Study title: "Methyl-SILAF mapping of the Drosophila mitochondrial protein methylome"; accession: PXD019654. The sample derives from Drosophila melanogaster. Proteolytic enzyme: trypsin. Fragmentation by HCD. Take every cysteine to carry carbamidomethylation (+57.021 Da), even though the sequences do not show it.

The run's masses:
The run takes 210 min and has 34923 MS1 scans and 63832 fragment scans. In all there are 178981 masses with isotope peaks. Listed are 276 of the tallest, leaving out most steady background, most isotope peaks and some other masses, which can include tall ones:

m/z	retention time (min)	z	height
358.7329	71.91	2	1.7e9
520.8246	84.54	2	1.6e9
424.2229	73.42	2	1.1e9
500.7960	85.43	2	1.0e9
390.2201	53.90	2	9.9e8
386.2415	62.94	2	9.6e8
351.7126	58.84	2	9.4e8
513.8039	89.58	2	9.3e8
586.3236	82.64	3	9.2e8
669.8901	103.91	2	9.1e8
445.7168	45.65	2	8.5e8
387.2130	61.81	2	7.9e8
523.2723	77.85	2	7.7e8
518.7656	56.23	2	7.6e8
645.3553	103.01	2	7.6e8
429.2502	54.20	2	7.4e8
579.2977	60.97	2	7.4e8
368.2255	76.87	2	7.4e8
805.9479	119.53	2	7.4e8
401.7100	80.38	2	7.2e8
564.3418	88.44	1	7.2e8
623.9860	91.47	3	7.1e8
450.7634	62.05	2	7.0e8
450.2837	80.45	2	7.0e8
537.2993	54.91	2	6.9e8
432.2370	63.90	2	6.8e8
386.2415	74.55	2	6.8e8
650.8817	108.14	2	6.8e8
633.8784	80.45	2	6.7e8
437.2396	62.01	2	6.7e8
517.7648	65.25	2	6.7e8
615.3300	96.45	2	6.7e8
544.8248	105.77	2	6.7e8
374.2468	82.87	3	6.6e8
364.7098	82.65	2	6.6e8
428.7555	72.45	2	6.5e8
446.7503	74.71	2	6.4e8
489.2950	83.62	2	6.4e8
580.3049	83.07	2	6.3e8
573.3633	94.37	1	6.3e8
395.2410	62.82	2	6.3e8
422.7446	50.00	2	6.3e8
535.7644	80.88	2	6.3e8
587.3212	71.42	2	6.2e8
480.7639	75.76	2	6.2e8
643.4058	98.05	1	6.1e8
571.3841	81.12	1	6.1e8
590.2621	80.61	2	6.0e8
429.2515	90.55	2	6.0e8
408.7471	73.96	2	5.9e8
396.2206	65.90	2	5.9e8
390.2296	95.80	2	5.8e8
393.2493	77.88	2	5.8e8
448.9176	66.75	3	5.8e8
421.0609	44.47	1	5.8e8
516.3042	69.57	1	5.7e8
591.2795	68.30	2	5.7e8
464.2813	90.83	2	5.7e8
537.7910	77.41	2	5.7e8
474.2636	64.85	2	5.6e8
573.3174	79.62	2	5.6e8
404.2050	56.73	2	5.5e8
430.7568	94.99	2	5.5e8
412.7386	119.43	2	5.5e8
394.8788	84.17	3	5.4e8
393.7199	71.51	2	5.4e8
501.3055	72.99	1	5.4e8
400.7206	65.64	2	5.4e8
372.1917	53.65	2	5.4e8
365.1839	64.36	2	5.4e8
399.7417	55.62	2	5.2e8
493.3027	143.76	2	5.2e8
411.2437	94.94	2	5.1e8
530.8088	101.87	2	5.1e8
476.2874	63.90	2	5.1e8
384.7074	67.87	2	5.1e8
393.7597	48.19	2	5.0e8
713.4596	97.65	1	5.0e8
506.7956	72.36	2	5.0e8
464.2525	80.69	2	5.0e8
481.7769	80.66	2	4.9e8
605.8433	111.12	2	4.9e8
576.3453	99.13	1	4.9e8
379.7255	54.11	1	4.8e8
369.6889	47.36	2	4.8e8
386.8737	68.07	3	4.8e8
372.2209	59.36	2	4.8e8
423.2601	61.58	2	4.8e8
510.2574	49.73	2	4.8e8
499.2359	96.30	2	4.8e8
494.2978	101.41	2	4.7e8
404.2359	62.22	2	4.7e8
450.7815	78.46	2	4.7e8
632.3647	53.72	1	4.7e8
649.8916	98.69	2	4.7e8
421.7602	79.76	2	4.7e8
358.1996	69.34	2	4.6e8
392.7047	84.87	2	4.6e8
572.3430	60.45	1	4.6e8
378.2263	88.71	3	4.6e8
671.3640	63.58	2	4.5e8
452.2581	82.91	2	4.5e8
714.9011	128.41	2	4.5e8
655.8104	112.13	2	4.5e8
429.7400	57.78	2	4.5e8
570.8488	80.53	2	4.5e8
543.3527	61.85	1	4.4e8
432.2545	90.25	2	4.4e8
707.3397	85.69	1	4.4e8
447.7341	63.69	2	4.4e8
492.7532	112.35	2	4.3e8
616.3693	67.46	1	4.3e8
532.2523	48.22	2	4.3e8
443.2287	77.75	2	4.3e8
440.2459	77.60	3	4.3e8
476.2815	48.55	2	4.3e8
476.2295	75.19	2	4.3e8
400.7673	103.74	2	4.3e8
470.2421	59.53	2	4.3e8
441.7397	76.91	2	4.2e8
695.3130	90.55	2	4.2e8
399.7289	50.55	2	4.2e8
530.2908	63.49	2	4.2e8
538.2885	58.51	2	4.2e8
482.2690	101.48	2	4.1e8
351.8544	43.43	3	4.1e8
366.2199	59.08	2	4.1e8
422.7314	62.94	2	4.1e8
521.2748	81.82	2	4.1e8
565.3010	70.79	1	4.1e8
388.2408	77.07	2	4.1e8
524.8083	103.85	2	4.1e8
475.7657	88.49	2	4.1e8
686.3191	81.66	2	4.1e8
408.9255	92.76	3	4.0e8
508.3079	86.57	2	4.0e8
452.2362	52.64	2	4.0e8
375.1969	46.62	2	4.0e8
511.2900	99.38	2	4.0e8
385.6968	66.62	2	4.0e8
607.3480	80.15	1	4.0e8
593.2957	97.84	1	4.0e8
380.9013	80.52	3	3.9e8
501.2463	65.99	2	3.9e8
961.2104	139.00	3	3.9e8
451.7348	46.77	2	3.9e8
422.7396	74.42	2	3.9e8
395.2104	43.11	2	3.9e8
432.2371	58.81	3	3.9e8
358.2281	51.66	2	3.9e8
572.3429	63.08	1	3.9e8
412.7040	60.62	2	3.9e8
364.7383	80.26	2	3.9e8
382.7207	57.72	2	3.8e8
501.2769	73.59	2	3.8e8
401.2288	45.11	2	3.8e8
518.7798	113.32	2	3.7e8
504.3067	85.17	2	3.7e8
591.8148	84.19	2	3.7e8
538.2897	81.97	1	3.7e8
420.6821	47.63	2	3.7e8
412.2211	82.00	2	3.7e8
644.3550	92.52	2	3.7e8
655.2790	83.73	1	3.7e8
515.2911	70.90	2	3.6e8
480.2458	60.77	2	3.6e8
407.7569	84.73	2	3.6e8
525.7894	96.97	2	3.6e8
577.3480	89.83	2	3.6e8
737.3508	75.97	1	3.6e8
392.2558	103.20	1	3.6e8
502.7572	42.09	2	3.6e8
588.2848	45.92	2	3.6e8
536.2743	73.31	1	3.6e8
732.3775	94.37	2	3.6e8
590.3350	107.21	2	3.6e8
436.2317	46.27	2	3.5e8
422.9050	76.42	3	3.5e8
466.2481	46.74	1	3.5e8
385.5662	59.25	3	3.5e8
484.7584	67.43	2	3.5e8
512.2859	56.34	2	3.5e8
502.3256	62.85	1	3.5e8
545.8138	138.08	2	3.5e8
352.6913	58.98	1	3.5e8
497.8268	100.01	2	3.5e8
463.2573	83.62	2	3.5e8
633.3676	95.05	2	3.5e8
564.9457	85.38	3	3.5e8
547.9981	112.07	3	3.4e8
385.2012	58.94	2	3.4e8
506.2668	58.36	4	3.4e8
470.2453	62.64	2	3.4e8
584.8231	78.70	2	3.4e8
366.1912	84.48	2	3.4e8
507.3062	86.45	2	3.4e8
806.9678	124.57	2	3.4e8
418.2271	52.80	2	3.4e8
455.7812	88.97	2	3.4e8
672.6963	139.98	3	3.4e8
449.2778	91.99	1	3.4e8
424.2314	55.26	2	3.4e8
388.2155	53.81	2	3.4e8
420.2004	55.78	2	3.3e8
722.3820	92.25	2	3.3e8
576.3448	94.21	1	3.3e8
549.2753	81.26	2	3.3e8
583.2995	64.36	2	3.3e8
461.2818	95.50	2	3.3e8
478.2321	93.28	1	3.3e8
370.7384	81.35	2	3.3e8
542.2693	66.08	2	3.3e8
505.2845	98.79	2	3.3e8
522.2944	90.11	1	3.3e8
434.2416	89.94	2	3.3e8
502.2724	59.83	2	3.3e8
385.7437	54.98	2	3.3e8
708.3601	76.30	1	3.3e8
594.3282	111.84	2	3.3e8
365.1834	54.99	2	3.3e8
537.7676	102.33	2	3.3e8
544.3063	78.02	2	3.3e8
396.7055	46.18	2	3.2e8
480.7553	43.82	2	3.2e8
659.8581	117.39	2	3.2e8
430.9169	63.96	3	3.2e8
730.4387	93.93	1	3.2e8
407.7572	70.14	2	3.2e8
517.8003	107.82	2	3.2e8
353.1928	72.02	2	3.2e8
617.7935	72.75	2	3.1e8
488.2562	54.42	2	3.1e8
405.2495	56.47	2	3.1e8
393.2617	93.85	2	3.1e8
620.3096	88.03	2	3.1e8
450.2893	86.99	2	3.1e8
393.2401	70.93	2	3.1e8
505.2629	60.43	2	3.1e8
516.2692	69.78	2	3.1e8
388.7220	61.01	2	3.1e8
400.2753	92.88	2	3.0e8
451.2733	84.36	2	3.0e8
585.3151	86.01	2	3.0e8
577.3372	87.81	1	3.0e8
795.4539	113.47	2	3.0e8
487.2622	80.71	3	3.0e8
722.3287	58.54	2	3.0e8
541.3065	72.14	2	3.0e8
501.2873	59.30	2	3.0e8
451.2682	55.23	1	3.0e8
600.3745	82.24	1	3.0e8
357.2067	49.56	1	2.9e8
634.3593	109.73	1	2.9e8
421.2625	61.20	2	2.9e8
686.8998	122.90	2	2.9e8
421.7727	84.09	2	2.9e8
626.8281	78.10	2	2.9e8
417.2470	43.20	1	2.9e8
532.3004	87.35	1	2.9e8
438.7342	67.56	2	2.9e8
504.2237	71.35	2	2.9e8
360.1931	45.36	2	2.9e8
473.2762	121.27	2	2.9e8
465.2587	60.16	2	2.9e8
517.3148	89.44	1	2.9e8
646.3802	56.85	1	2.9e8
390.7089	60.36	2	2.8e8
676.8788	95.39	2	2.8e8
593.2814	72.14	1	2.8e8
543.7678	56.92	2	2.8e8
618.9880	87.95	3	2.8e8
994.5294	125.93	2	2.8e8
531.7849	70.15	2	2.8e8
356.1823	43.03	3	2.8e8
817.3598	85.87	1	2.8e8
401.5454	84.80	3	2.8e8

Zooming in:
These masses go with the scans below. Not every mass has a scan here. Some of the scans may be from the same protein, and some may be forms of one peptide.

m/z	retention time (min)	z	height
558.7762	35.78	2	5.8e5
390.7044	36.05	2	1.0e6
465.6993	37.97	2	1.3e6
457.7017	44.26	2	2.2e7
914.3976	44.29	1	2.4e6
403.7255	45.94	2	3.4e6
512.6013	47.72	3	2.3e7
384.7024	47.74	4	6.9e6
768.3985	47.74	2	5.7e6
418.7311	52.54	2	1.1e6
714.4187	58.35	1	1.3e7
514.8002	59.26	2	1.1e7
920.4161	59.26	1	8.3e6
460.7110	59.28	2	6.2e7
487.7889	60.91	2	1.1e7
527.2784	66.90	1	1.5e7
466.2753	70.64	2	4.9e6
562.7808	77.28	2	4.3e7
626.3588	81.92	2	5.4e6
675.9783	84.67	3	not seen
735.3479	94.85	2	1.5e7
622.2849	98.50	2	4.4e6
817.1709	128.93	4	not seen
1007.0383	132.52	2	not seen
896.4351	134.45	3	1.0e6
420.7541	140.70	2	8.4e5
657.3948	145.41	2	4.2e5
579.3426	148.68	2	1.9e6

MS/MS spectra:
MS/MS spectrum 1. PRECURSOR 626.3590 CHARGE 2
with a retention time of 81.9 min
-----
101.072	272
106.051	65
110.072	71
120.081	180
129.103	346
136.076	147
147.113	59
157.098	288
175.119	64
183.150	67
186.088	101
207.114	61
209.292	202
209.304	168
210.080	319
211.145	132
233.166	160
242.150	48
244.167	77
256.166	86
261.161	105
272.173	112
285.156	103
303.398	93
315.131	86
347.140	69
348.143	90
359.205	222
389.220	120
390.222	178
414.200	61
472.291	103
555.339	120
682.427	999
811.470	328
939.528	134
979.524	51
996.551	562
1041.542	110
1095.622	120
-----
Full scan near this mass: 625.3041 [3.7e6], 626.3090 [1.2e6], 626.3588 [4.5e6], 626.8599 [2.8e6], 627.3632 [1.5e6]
Explained peaks:
101.072,imm. Q
129.103,a2
157.098,b2
175.119,y1
183.150,int. PI-CO
186.088,int. GQ
211.145,int. PI
256.166,b3
272.173,y2
285.156,int. VGQ
315.131,int. GQE
359.205,y3
414.200,int. VGQE
472.291,y4
682.427,y6
811.470,y7
939.528,y8
979.524,y9-NH3
996.551,y9
1095.622,y10
Suggested sequence: GVVGQEPILSPR (0.99)
From: GH11824p (POLDIP2, Q9VNC0)

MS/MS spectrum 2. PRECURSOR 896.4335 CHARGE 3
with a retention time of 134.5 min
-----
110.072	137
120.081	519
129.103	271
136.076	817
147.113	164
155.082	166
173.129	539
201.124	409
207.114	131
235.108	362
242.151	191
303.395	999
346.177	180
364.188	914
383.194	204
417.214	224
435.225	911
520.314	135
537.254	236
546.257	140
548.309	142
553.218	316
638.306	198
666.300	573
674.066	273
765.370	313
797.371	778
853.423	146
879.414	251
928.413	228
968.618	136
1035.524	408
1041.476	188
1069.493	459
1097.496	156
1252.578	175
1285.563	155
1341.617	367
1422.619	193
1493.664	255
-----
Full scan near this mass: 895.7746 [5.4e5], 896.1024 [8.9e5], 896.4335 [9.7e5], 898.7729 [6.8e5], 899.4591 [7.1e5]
Explained peaks:
110.072,imm. H
129.103,y1-H2O
136.076,imm. Y
147.113,y1
155.082,int. PG
173.129,a2
201.124,b2
207.114,int. YA-CO
235.108,int. YA
346.177,b3-H2O
364.188,b3
383.194,int. PGLD
417.214,b4-H2O
435.225,b4
520.314,a5
537.254,y5
546.257,int. PGLDY
548.309,b5
797.371,y7
928.413,y8
1069.493,y19(2+)
1285.563,y11
1422.619,y12
1493.664,y13
Suggested sequence: SLYAIPGLDYVAHEDIMPYSSSEK picked at isotope +2 (0.99)
From: GH11824p (POLDIP2, Q9VNC0)

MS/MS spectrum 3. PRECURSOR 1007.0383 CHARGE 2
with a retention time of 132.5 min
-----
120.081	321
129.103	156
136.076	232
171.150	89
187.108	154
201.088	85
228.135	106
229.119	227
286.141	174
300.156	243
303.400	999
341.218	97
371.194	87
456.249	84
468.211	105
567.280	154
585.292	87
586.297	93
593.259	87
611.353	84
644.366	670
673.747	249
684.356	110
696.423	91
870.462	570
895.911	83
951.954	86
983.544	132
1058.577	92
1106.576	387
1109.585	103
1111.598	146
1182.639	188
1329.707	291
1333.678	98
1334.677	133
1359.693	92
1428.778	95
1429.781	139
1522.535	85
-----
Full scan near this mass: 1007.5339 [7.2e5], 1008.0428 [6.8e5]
Explained peaks:
120.081,imm. F
129.103,y1-H2O
201.088,b2
286.141,int. LGD
371.194,b4
468.211,b5-H2O
567.280,b6-H2O
585.292,b6
644.366,y6
684.356,b7
870.462,y8
983.544,y9
1111.598,y10
1182.639,y11
1329.707,y12
1428.778,y13
1429.781,y13 M+1
Suggested sequence: EALGDVVFAQLPEPGTELK (0.99)
From: Glycine cleavage system H protein, mitochondrial (ppl, Q9U616)

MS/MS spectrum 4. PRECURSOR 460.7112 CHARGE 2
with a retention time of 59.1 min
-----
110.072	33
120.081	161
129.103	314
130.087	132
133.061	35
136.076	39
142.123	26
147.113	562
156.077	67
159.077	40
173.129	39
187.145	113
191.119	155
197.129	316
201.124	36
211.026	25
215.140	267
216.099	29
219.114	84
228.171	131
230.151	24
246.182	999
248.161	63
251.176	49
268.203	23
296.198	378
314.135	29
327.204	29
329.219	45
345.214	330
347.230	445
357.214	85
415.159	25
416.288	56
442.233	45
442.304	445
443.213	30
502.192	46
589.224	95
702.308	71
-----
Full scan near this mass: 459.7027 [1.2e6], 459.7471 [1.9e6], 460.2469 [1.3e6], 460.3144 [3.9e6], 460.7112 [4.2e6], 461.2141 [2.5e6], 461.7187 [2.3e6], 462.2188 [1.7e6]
Explained peaks:
110.072,imm. H
120.081,imm. F
156.077,y1
191.119,a2
219.114,b2
415.159,y4
502.192,y5
589.224,y6
702.308,y7
Suggested sequence: AFLSSSGDH (0.90)
From: Glycine cleavage system H protein, mitochondrial (ppl, Q9U616)

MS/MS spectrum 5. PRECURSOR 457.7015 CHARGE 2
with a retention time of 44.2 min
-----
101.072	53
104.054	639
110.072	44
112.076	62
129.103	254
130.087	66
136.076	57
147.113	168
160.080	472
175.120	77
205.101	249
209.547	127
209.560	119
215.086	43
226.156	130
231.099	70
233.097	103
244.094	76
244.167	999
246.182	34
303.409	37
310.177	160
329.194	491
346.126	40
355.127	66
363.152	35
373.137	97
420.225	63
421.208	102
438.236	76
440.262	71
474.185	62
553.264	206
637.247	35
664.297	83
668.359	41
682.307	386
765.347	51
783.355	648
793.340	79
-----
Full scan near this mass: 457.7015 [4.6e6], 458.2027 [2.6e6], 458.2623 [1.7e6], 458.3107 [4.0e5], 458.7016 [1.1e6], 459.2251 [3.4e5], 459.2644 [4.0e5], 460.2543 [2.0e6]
Explained peaks:
101.072,imm. Q
104.054,imm. M
129.103,y1-H2O
130.087,y1-NH3
136.076,imm. Y
147.113,y1
205.101,a2
215.086,b2-H2O
231.099,int. TE
233.097,b2
244.094,int. DQ
310.177,y2
346.126,int. TED
355.127,int. EDQ-H2O
373.137,int. EDQ
420.225,y3-H2O
421.208,y3-NH3
438.236,y3
474.185,int. TEDQ
553.264,y4
664.297,y5-H2O
682.307,y5
765.347,y6-H2O
783.355,y6
Suggested sequence: MTEDQYK (0.99)
From: Glycine cleavage system H protein, mitochondrial (ppl, Q9U616)

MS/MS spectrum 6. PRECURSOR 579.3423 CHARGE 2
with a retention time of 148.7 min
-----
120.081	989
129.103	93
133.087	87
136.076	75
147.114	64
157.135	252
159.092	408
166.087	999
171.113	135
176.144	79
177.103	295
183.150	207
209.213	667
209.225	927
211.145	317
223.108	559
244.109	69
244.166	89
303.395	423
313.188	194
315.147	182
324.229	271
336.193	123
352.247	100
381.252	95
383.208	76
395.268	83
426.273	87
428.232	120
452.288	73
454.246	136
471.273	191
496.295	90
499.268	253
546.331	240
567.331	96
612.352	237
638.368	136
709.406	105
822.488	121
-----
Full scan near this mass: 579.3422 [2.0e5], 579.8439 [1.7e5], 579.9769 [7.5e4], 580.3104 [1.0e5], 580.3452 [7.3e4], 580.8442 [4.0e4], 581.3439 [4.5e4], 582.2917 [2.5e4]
Explained peaks:
120.081,imm. F
157.135,a2
159.092,imm. W
166.087,y1
171.113,int. LG
183.150,int. LP-CO
211.145,int. LP
223.108,y2
244.109,int. WG
315.147,int. WGA
324.229,int. LPL
336.193,y3
381.252,int. PLLG
395.268,int. ALPL
428.232,b4
471.273,a5
499.268,b5
546.331,y5
612.352,b6
709.406,b7
822.488,b8
Suggested sequence: ALWGALPLLGF (0.99)
From: NADH dehydrogenase [ubiquinone] 1 beta subcomplex subunit 1 (ND-MNLL, Q9W3N7)

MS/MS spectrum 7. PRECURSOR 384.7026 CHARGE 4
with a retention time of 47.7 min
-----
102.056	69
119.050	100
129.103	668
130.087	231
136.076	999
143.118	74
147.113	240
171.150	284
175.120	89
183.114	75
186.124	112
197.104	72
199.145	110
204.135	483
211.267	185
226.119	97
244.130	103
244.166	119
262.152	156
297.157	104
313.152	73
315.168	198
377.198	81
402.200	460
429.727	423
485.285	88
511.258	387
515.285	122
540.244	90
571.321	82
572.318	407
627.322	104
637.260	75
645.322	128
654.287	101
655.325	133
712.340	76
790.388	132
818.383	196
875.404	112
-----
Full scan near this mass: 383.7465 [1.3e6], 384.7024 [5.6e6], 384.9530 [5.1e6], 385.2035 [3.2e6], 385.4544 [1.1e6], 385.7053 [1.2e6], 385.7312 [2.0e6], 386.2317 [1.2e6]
Explained peaks:
102.056,imm. E
129.103,y1-H2O
130.087,y1-NH3
136.076,imm. Y
147.113,y1
186.124,y2-H2O
204.135,y2
226.119,b2-H2O
244.130,b2
313.152,b3-H2O
315.168,y3-H2O
402.200,b4
429.727,y9(2+)
511.258,y10(2+)
515.285,b5
645.322,y7
Suggested sequence: DKSALYGRPAGSEGK (0.99)
From: NADH dehydrogenase [ubiquinone] 1 beta subcomplex subunit 1 (ND-MNLL, Q9W3N7)

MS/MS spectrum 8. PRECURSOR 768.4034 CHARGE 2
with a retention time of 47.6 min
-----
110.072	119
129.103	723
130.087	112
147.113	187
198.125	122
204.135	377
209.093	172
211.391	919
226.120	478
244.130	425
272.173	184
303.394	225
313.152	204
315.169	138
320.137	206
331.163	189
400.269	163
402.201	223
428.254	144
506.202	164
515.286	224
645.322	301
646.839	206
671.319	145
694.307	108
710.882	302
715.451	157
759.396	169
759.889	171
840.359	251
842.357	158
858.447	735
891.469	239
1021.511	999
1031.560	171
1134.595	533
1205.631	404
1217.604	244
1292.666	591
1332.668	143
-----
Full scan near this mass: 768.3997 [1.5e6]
Same neutral mass as scan 7, at another charge and at about the same time. Shared peaks include scan 7's b2, b4, b5, y1, y2 and y7.
Explained peaks:
129.103,y1-H2O
130.087,y1-NH3
147.113,y1
204.135,y2
226.120,b2-H2O
244.130,b2
313.152,b3-H2O
315.169,y3-H2O
331.163,b3
402.201,b4
515.286,b5
645.322,y7
646.839,y13(2+)
710.882,y14(2+)
759.396,precursor-H2O(2+)
759.889,precursor-NH3(2+)
858.447,y9
891.469,b8
1021.511,y10
1134.595,y11
1205.631,y12
1292.666,y13
1332.668,b13
Suggested sequence: DKSALYGRPAGSEGK (0.90)
From: NADH dehydrogenase [ubiquinone] 1 beta subcomplex subunit 1 (ND-MNLL, Q9W3N7)

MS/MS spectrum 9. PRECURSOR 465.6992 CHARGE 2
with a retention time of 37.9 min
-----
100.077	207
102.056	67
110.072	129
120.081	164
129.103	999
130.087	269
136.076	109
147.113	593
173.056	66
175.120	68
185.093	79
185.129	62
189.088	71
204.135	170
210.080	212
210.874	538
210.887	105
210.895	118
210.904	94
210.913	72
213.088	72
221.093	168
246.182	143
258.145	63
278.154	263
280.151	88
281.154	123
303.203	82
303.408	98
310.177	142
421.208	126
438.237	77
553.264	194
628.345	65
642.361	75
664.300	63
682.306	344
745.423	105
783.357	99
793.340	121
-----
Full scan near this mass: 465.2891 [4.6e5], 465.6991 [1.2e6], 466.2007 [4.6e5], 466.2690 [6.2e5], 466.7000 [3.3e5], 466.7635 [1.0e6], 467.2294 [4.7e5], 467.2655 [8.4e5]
Compared with scan 5, the neutral mass is about 16.00 Da heavier. Shared peaks include that scan's y1, y2, y3, y4, y5 and y6.
Explained peaks:
102.056,imm. E
129.103,y1-H2O
130.087,y1-NH3
136.076,imm. Y
147.113,y1
185.093,b2-CH4SO
221.093,a2
310.177,y2
421.208,y3-NH3
438.237,y3
553.264,y4
664.300,y5-H2O
682.306,y5
783.357,y6
Suggested sequence: M(+15.99)TEDQYK (0.99)
From: Glycine cleavage system H protein, mitochondrial (ppl, Q9U616)

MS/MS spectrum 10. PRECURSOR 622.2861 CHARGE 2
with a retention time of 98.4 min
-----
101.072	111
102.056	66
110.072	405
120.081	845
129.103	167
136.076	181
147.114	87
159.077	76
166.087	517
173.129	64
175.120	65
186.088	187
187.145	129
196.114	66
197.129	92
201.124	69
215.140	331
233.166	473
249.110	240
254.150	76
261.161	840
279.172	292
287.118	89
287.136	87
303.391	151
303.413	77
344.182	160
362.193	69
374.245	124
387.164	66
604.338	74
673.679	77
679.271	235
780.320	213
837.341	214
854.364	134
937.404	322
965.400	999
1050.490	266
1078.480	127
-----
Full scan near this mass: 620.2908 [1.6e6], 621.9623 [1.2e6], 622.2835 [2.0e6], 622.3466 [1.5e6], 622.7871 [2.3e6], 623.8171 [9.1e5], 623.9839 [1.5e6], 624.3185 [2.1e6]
Explained peaks:
101.072,imm. Q
102.056,imm. E
120.081,imm. F
136.076,imm. Y
159.077,int. TG
166.087,y1
186.088,int. GQ
261.161,y2-H2O
279.172,y2
287.136,int. TGQ
387.164,b3
679.271,b5
780.320,b6
837.341,b7
937.404,a8
965.400,b8
1050.490,a9
1078.480,b9
Suggested sequence: DDRYETGQLF (0.99)
From: GH11824p (POLDIP2, Q9VNC0)

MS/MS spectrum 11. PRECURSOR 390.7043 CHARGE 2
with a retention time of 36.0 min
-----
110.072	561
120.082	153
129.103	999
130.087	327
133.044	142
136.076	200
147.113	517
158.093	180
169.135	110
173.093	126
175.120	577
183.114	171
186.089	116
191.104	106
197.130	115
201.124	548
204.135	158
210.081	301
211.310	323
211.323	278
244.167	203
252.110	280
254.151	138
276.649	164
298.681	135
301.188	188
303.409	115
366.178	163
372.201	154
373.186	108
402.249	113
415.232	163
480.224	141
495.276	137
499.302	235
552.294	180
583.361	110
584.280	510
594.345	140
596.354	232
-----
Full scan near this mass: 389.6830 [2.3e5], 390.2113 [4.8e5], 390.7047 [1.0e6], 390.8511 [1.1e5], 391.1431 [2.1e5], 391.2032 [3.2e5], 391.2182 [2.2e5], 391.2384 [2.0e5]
Explained peaks:
110.072,imm. H
129.103,y1-H2O
130.087,y1-NH3
147.113,y1
201.124,a2
204.135,y2
276.649,y5(2+)
301.188,y3
366.178,b3
415.232,y4
480.224,b4
552.294,y5
Suggested sequence: DLHNPGK (0.99)
From: GH11824p (POLDIP2, Q9VNC0)

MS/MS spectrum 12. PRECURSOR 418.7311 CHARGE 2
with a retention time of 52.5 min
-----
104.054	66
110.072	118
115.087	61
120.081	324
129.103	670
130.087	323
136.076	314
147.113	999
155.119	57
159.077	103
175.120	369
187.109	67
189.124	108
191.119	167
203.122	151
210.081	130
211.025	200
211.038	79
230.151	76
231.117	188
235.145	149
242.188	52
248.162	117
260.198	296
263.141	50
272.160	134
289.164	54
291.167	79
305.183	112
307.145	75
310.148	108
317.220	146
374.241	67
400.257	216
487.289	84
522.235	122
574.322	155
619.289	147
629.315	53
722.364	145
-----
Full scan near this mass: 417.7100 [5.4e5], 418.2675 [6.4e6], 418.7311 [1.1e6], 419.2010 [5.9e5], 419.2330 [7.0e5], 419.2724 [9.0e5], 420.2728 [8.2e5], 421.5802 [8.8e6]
Explained peaks:
129.103,y1-H2O
130.087,y1-NH3
136.076,imm. Y
147.113,y1
187.109,y2-NH3
235.145,a2
263.141,b2
291.167,y3
487.289,y5
574.322,y6
Suggested sequence: VYSPVSGK (0.95)
From: Glycine cleavage system H protein, mitochondrial (ppl, Q9U616)

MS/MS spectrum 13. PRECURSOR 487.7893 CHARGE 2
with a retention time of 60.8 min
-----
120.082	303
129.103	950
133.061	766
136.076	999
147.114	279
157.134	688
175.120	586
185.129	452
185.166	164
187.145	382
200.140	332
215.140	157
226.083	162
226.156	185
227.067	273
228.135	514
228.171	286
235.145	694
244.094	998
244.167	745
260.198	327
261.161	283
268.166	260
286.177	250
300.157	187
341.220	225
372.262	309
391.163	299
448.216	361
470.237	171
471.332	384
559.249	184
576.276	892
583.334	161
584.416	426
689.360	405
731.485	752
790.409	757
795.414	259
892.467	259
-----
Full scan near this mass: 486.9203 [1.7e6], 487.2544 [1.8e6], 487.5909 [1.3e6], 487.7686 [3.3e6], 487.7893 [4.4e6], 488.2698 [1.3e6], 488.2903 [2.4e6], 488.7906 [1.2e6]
Explained peaks:
120.082,imm. F
129.103,y1-H2O
147.114,y1
226.083,b2-H2O
226.156,y2-H2O
227.067,b2-NH3
244.094,b2
244.167,y2
372.262,y3
391.163,b3
471.332,y4
584.416,y5
731.485,y6
Suggested sequence: DQFIVKPK (0.99)
From: Ubiquinol-cytochrome c reductase complex assembly factor 1 (Uqcc1, Q9VRZ7)

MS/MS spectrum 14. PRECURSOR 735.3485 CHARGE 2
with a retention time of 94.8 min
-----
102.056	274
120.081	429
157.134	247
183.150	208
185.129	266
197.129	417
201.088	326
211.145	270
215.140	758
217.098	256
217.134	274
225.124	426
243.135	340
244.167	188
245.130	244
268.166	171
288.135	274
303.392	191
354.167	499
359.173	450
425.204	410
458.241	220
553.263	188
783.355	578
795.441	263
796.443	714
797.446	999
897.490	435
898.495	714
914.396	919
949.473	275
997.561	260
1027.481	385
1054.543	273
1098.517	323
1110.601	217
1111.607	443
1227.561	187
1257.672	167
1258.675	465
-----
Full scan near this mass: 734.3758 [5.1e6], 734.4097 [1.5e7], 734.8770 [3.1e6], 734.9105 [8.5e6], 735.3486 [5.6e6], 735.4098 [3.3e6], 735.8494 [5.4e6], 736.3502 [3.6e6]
Explained peaks:
102.056,a1
215.140,a2
225.124,b2-H2O
243.135,b2
354.167,b3-H2O
425.204,b4-H2O
553.263,y4
783.355,y6
914.396,y7
1027.481,y8
1098.517,y9
1227.561,y10
Suggested sequence: ELEALMTEDQYK (0.99)
From: Glycine cleavage system H protein, mitochondrial (ppl, Q9U616)

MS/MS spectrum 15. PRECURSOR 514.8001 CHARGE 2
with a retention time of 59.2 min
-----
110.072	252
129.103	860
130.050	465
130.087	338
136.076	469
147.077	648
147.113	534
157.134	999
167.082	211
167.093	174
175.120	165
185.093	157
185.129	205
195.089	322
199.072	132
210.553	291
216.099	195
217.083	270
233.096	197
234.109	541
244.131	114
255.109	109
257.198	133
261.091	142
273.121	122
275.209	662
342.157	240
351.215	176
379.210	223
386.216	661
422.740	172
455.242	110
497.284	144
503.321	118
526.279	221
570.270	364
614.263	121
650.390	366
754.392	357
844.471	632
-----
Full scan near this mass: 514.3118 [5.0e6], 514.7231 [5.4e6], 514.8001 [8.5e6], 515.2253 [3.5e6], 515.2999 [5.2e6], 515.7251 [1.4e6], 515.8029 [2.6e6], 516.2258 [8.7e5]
Explained peaks:
110.072,imm. H
129.103,y1-H2O
130.087,y1-NH3
147.113,y1
157.134,a2
167.093,int. GH-CO
185.129,b2
195.089,int. GH
244.131,int. DK
257.198,y2-H2O
275.209,y2
342.157,int. GHF
351.215,a4
379.210,b4
422.740,y7(2+)
455.242,int. IGHF
503.321,y4
526.279,b5
650.390,y5
754.392,b7
844.471,y7
Suggested sequence: AIGHFLDKK (0.99)
From: NADH dehydrogenase [ubiquinone] 1 beta subcomplex subunit 1 (ND-MNLL, Q9W3N7)

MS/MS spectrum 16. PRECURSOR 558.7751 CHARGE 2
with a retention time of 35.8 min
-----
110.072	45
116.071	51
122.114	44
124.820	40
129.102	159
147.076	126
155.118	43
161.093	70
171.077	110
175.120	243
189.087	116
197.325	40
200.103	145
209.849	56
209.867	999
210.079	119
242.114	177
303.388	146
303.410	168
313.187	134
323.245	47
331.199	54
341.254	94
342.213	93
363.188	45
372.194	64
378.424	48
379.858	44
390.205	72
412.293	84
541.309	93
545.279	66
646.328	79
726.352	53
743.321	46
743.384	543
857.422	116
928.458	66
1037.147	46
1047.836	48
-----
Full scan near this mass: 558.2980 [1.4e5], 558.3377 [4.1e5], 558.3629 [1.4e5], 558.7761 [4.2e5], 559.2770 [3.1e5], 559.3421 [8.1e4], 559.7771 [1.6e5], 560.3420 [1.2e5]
Explained peaks:
161.093,a2
171.077,b2-H2O
175.120,y1
189.087,b2
242.114,b3-H2O
363.188,y6-H2O(2+)
372.194,y6(2+)
545.279,y4
646.328,y5
726.352,y6-NH3
743.384,y6
857.422,y7
928.458,y8
Suggested sequence: TSANPTQQNR (0.99)
From: GH11824p (POLDIP2, Q9VNC0)

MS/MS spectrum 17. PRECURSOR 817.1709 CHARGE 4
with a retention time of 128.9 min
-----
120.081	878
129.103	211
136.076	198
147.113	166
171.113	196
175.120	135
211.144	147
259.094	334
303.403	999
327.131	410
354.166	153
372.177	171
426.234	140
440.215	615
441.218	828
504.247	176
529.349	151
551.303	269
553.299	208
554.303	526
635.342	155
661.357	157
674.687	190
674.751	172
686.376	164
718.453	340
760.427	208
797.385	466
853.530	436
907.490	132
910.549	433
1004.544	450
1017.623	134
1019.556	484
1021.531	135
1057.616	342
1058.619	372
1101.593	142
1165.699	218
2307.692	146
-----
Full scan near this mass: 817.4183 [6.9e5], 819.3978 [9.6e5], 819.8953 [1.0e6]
Explained peaks:
120.081,imm. F
129.103,y1-H2O
147.113,y1
426.234,b4
551.303,y10(2+)
661.357,y6
760.427,y7
907.490,y8
1004.544,y9
1101.593,y10
Suggested sequence: SPLQHELFDKFLTHAPDADPPFVGQDTLK picked at isotope +2 (0.90)
From: GH11824p (POLDIP2, Q9VNC0)

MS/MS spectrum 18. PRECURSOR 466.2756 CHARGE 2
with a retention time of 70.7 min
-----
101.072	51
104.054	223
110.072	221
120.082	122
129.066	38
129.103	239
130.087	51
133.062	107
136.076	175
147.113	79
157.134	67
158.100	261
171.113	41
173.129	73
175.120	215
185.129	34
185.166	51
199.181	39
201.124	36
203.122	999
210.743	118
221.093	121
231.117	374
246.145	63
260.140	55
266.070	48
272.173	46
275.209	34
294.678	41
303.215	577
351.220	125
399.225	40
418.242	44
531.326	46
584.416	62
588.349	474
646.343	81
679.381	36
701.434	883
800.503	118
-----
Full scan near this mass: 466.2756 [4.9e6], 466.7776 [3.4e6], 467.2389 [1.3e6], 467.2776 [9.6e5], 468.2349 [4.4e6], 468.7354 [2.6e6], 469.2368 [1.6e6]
Explained peaks:
104.054,imm. M
171.113,int. LG
175.120,y1
203.122,a2
231.117,b2
294.678,y5(2+)
303.215,y2
351.220,y6(2+)
399.225,int. LGLD
418.242,y3
531.326,y4
588.349,y5
701.434,y6
800.503,y7
Suggested sequence: MVLGLDKR (0.99)
From: NADH dehydrogenase [ubiquinone] 1 beta subcomplex subunit 1 (ND-MNLL, Q9W3N7)

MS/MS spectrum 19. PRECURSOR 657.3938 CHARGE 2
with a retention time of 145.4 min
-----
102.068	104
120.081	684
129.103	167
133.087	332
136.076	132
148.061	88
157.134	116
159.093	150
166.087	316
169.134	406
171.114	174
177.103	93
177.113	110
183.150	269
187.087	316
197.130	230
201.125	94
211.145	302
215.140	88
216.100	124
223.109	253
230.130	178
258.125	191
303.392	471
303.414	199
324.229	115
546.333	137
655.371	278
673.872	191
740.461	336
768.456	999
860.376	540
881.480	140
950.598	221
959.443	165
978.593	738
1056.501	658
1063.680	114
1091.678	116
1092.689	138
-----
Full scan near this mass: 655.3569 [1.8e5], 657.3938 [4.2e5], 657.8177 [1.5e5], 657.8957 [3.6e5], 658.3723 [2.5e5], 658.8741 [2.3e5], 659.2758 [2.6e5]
Compared with scan 6, the neutral mass is about 156.10 Da heavier. The peaks in common include that scan's y1, y2 and y5. Moved by the same mass: that scan's b5 to 655.371 (b6 here), b6 to 768.456 (b7 here), b8 to 978.593 (b9 here).
Explained peaks:
120.081,imm. F
159.093,imm. W
166.087,y1
223.109,y2
324.229,int. LPL
546.333,y5
655.371,b6
740.461,a7
768.456,b7
950.598,a9
978.593,b9
1063.680,a10
1091.678,b10
1092.689,b10 M+1
Suggested sequence: RALWGALPLLGF (0.85)
From: NADH dehydrogenase [ubiquinone] 1 beta subcomplex subunit 1 (ND-MNLL, Q9W3N7)

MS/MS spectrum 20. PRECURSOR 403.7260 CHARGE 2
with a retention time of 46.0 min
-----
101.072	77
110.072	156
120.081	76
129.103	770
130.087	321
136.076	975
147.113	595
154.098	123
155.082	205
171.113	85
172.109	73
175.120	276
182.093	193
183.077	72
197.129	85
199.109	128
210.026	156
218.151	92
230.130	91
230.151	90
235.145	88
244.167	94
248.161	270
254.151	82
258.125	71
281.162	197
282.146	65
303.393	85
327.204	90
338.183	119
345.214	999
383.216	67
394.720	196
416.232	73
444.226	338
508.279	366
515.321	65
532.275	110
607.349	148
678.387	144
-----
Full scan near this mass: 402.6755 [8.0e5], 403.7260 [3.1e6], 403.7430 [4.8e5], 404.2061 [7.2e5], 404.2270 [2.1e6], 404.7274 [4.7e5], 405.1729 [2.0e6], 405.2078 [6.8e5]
Explained peaks:
101.072,a1
129.103,y1-H2O
130.087,y1-NH3
136.076,imm. Y
147.113,y1
171.113,int. AV
172.109,a2
182.093,b2-H2O
183.077,b2-NH3
199.109,int. PT
230.151,y2-H2O
248.161,y2
281.162,b3-H2O
282.146,b3-NH3
327.204,y3-H2O
345.214,y3
394.720,precursor-H2O(2+)
444.226,b4-H2O
508.279,y4
607.349,y5
678.387,y6
Suggested sequence: QAVYPTK (0.99)
From: GH11824p (POLDIP2, Q9VNC0)

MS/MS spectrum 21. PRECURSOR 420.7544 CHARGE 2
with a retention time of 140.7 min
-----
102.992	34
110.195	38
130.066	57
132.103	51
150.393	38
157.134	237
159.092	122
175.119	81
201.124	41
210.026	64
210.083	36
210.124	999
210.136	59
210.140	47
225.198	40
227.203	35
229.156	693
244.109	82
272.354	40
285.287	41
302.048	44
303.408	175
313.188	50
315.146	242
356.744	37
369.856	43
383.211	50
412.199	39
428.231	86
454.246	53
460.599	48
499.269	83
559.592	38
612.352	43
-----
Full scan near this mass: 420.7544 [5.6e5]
Compared with scan 6, this peptide measures about 317.18 Da lighter. Recurring here: that scan's b4, b5 and b6. Moved by the same mass: that scan's y5 to 229.156 (y2 here).
Explained peaks:
132.103,y1
157.134,a2
159.092,imm. W
229.156,y2
315.146,int. WGA
428.231,b4
499.269,b5
612.352,b6
Suggested sequence: ALWGALPL (0.95)
From: NADH dehydrogenase [ubiquinone] 1 beta subcomplex subunit 1 (ND-MNLL, Q9W3N7)

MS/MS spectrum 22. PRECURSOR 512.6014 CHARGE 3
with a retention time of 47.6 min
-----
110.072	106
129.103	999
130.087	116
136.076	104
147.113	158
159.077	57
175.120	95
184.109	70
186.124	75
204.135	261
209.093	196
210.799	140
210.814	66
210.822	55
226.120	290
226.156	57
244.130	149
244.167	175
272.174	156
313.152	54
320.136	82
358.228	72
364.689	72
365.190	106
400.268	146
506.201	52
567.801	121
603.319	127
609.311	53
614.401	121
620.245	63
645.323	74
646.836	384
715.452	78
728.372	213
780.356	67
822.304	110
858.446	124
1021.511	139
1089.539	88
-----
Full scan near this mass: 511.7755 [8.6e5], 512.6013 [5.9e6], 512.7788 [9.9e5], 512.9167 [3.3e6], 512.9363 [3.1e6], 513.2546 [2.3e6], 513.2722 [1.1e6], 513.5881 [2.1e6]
The same neutral mass as scan 7, at another charge and at about the same time. Recurring here: scan 7's b2, y1, y2 and y7.
Explained peaks:
129.103,y1-H2O
130.087,y1-NH3
136.076,imm. Y
147.113,y1
186.124,y2-H2O
204.135,y2
226.120,b2-H2O
244.130,b2
313.152,b3-H2O
567.801,y11(2+)
603.319,y12(2+)
645.323,y7
646.836,y13(2+)
858.446,y9
1021.511,y10
Suggested sequence: DKSALYGRPAGSEGK (0.99)
From: NADH dehydrogenase [ubiquinone] 1 beta subcomplex subunit 1 (ND-MNLL, Q9W3N7)

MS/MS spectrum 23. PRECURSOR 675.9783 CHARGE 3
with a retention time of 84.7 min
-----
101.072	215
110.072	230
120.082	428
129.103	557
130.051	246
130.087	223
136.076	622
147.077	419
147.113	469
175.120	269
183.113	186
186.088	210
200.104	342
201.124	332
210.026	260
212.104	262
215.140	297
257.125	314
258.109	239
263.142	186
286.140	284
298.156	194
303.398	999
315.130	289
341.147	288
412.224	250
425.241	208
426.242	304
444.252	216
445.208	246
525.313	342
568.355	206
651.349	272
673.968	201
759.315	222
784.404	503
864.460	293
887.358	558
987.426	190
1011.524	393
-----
Explained peaks:
129.103,y1-H2O
130.087,y1-NH3
136.076,imm. Y
147.113,y1
186.088,b2
315.130,b3
759.315,b7
887.358,y7
Suggested sequence: NAEVEDTPALVNSSCYEK (0.90)
From: Glycine cleavage system H protein, mitochondrial (ppl, Q9U616)
Probable co-eluting peptide: NPEFNVNYQVK/2 at m/z 676.34, with b2 212.104, b3 341.147, y5 651.349, y7 864.460, y8 1011.524

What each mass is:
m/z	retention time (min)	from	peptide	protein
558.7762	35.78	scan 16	TSANPTQQNR	POLDIP2
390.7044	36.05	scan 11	DLHNPGK	POLDIP2
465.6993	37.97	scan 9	M(+15.99)TEDQYK	ppl
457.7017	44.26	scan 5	MTEDQYK	ppl
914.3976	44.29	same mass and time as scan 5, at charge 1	MTEDQYK	ppl
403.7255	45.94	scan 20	QAVYPTK	POLDIP2
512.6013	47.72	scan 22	DKSALYGRPAGSEGK	ND-MNLL
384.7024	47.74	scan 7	DKSALYGRPAGSEGK	ND-MNLL
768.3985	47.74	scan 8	DKSALYGRPAGSEGK	ND-MNLL
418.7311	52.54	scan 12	VYSPVSGK	ppl
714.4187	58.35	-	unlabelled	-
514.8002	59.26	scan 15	AIGHFLDKK	ND-MNLL
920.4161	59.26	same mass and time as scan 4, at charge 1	AFLSSSGDH	ppl
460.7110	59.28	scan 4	AFLSSSGDH	ppl
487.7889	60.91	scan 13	DQFIVKPK	Uqcc1
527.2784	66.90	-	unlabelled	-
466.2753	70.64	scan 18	MVLGLDKR	ND-MNLL
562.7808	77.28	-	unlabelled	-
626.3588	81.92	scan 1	GVVGQEPILSPR	POLDIP2
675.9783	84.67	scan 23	NAEVEDTPALVNSSCYEK	ppl
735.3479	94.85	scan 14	ELEALMTEDQYK	ppl
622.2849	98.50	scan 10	DDRYETGQLF	POLDIP2
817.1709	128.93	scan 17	SPLQHELFDKFLTHAPDADPPFVGQDTLK picked at isotope +2	POLDIP2
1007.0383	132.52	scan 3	EALGDVVFAQLPEPGTELK	ppl
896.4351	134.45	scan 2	SLYAIPGLDYVAHEDIMPYSSSEK picked at isotope +2	POLDIP2
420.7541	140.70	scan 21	ALWGALPL	ND-MNLL
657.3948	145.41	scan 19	RALWGALPLLGF	ND-MNLL
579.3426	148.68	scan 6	ALWGALPLLGF	ND-MNLL

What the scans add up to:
- Scans 1, 2, 10, 11, 16, 17 and 20: 7 peptides of GH11824p (POLDIP2, Q9VNC0). These scans cover residues 31-37, 49-58, 81-87, 94-103, 197-249 and 331-342 of its 410 residues.
- Scans 3, 4, 5, 9, 12, 14 and 23: 6 peptides of Glycine cleavage system H protein, mitochondrial (ppl, Q9U616). These scans cover residues 68-86, 103-110, 115-132 and 145-165 of its 165 residues.
- Scans 6, 7, 8, 15, 18, 19, 21 and 22: 6 peptides of NADH dehydrogenase [ubiquinone] 1 beta subcomplex subunit 1 (ND-MNLL, Q9W3N7). These scans cover residues 1-28 and 38-52 of its 56 residues.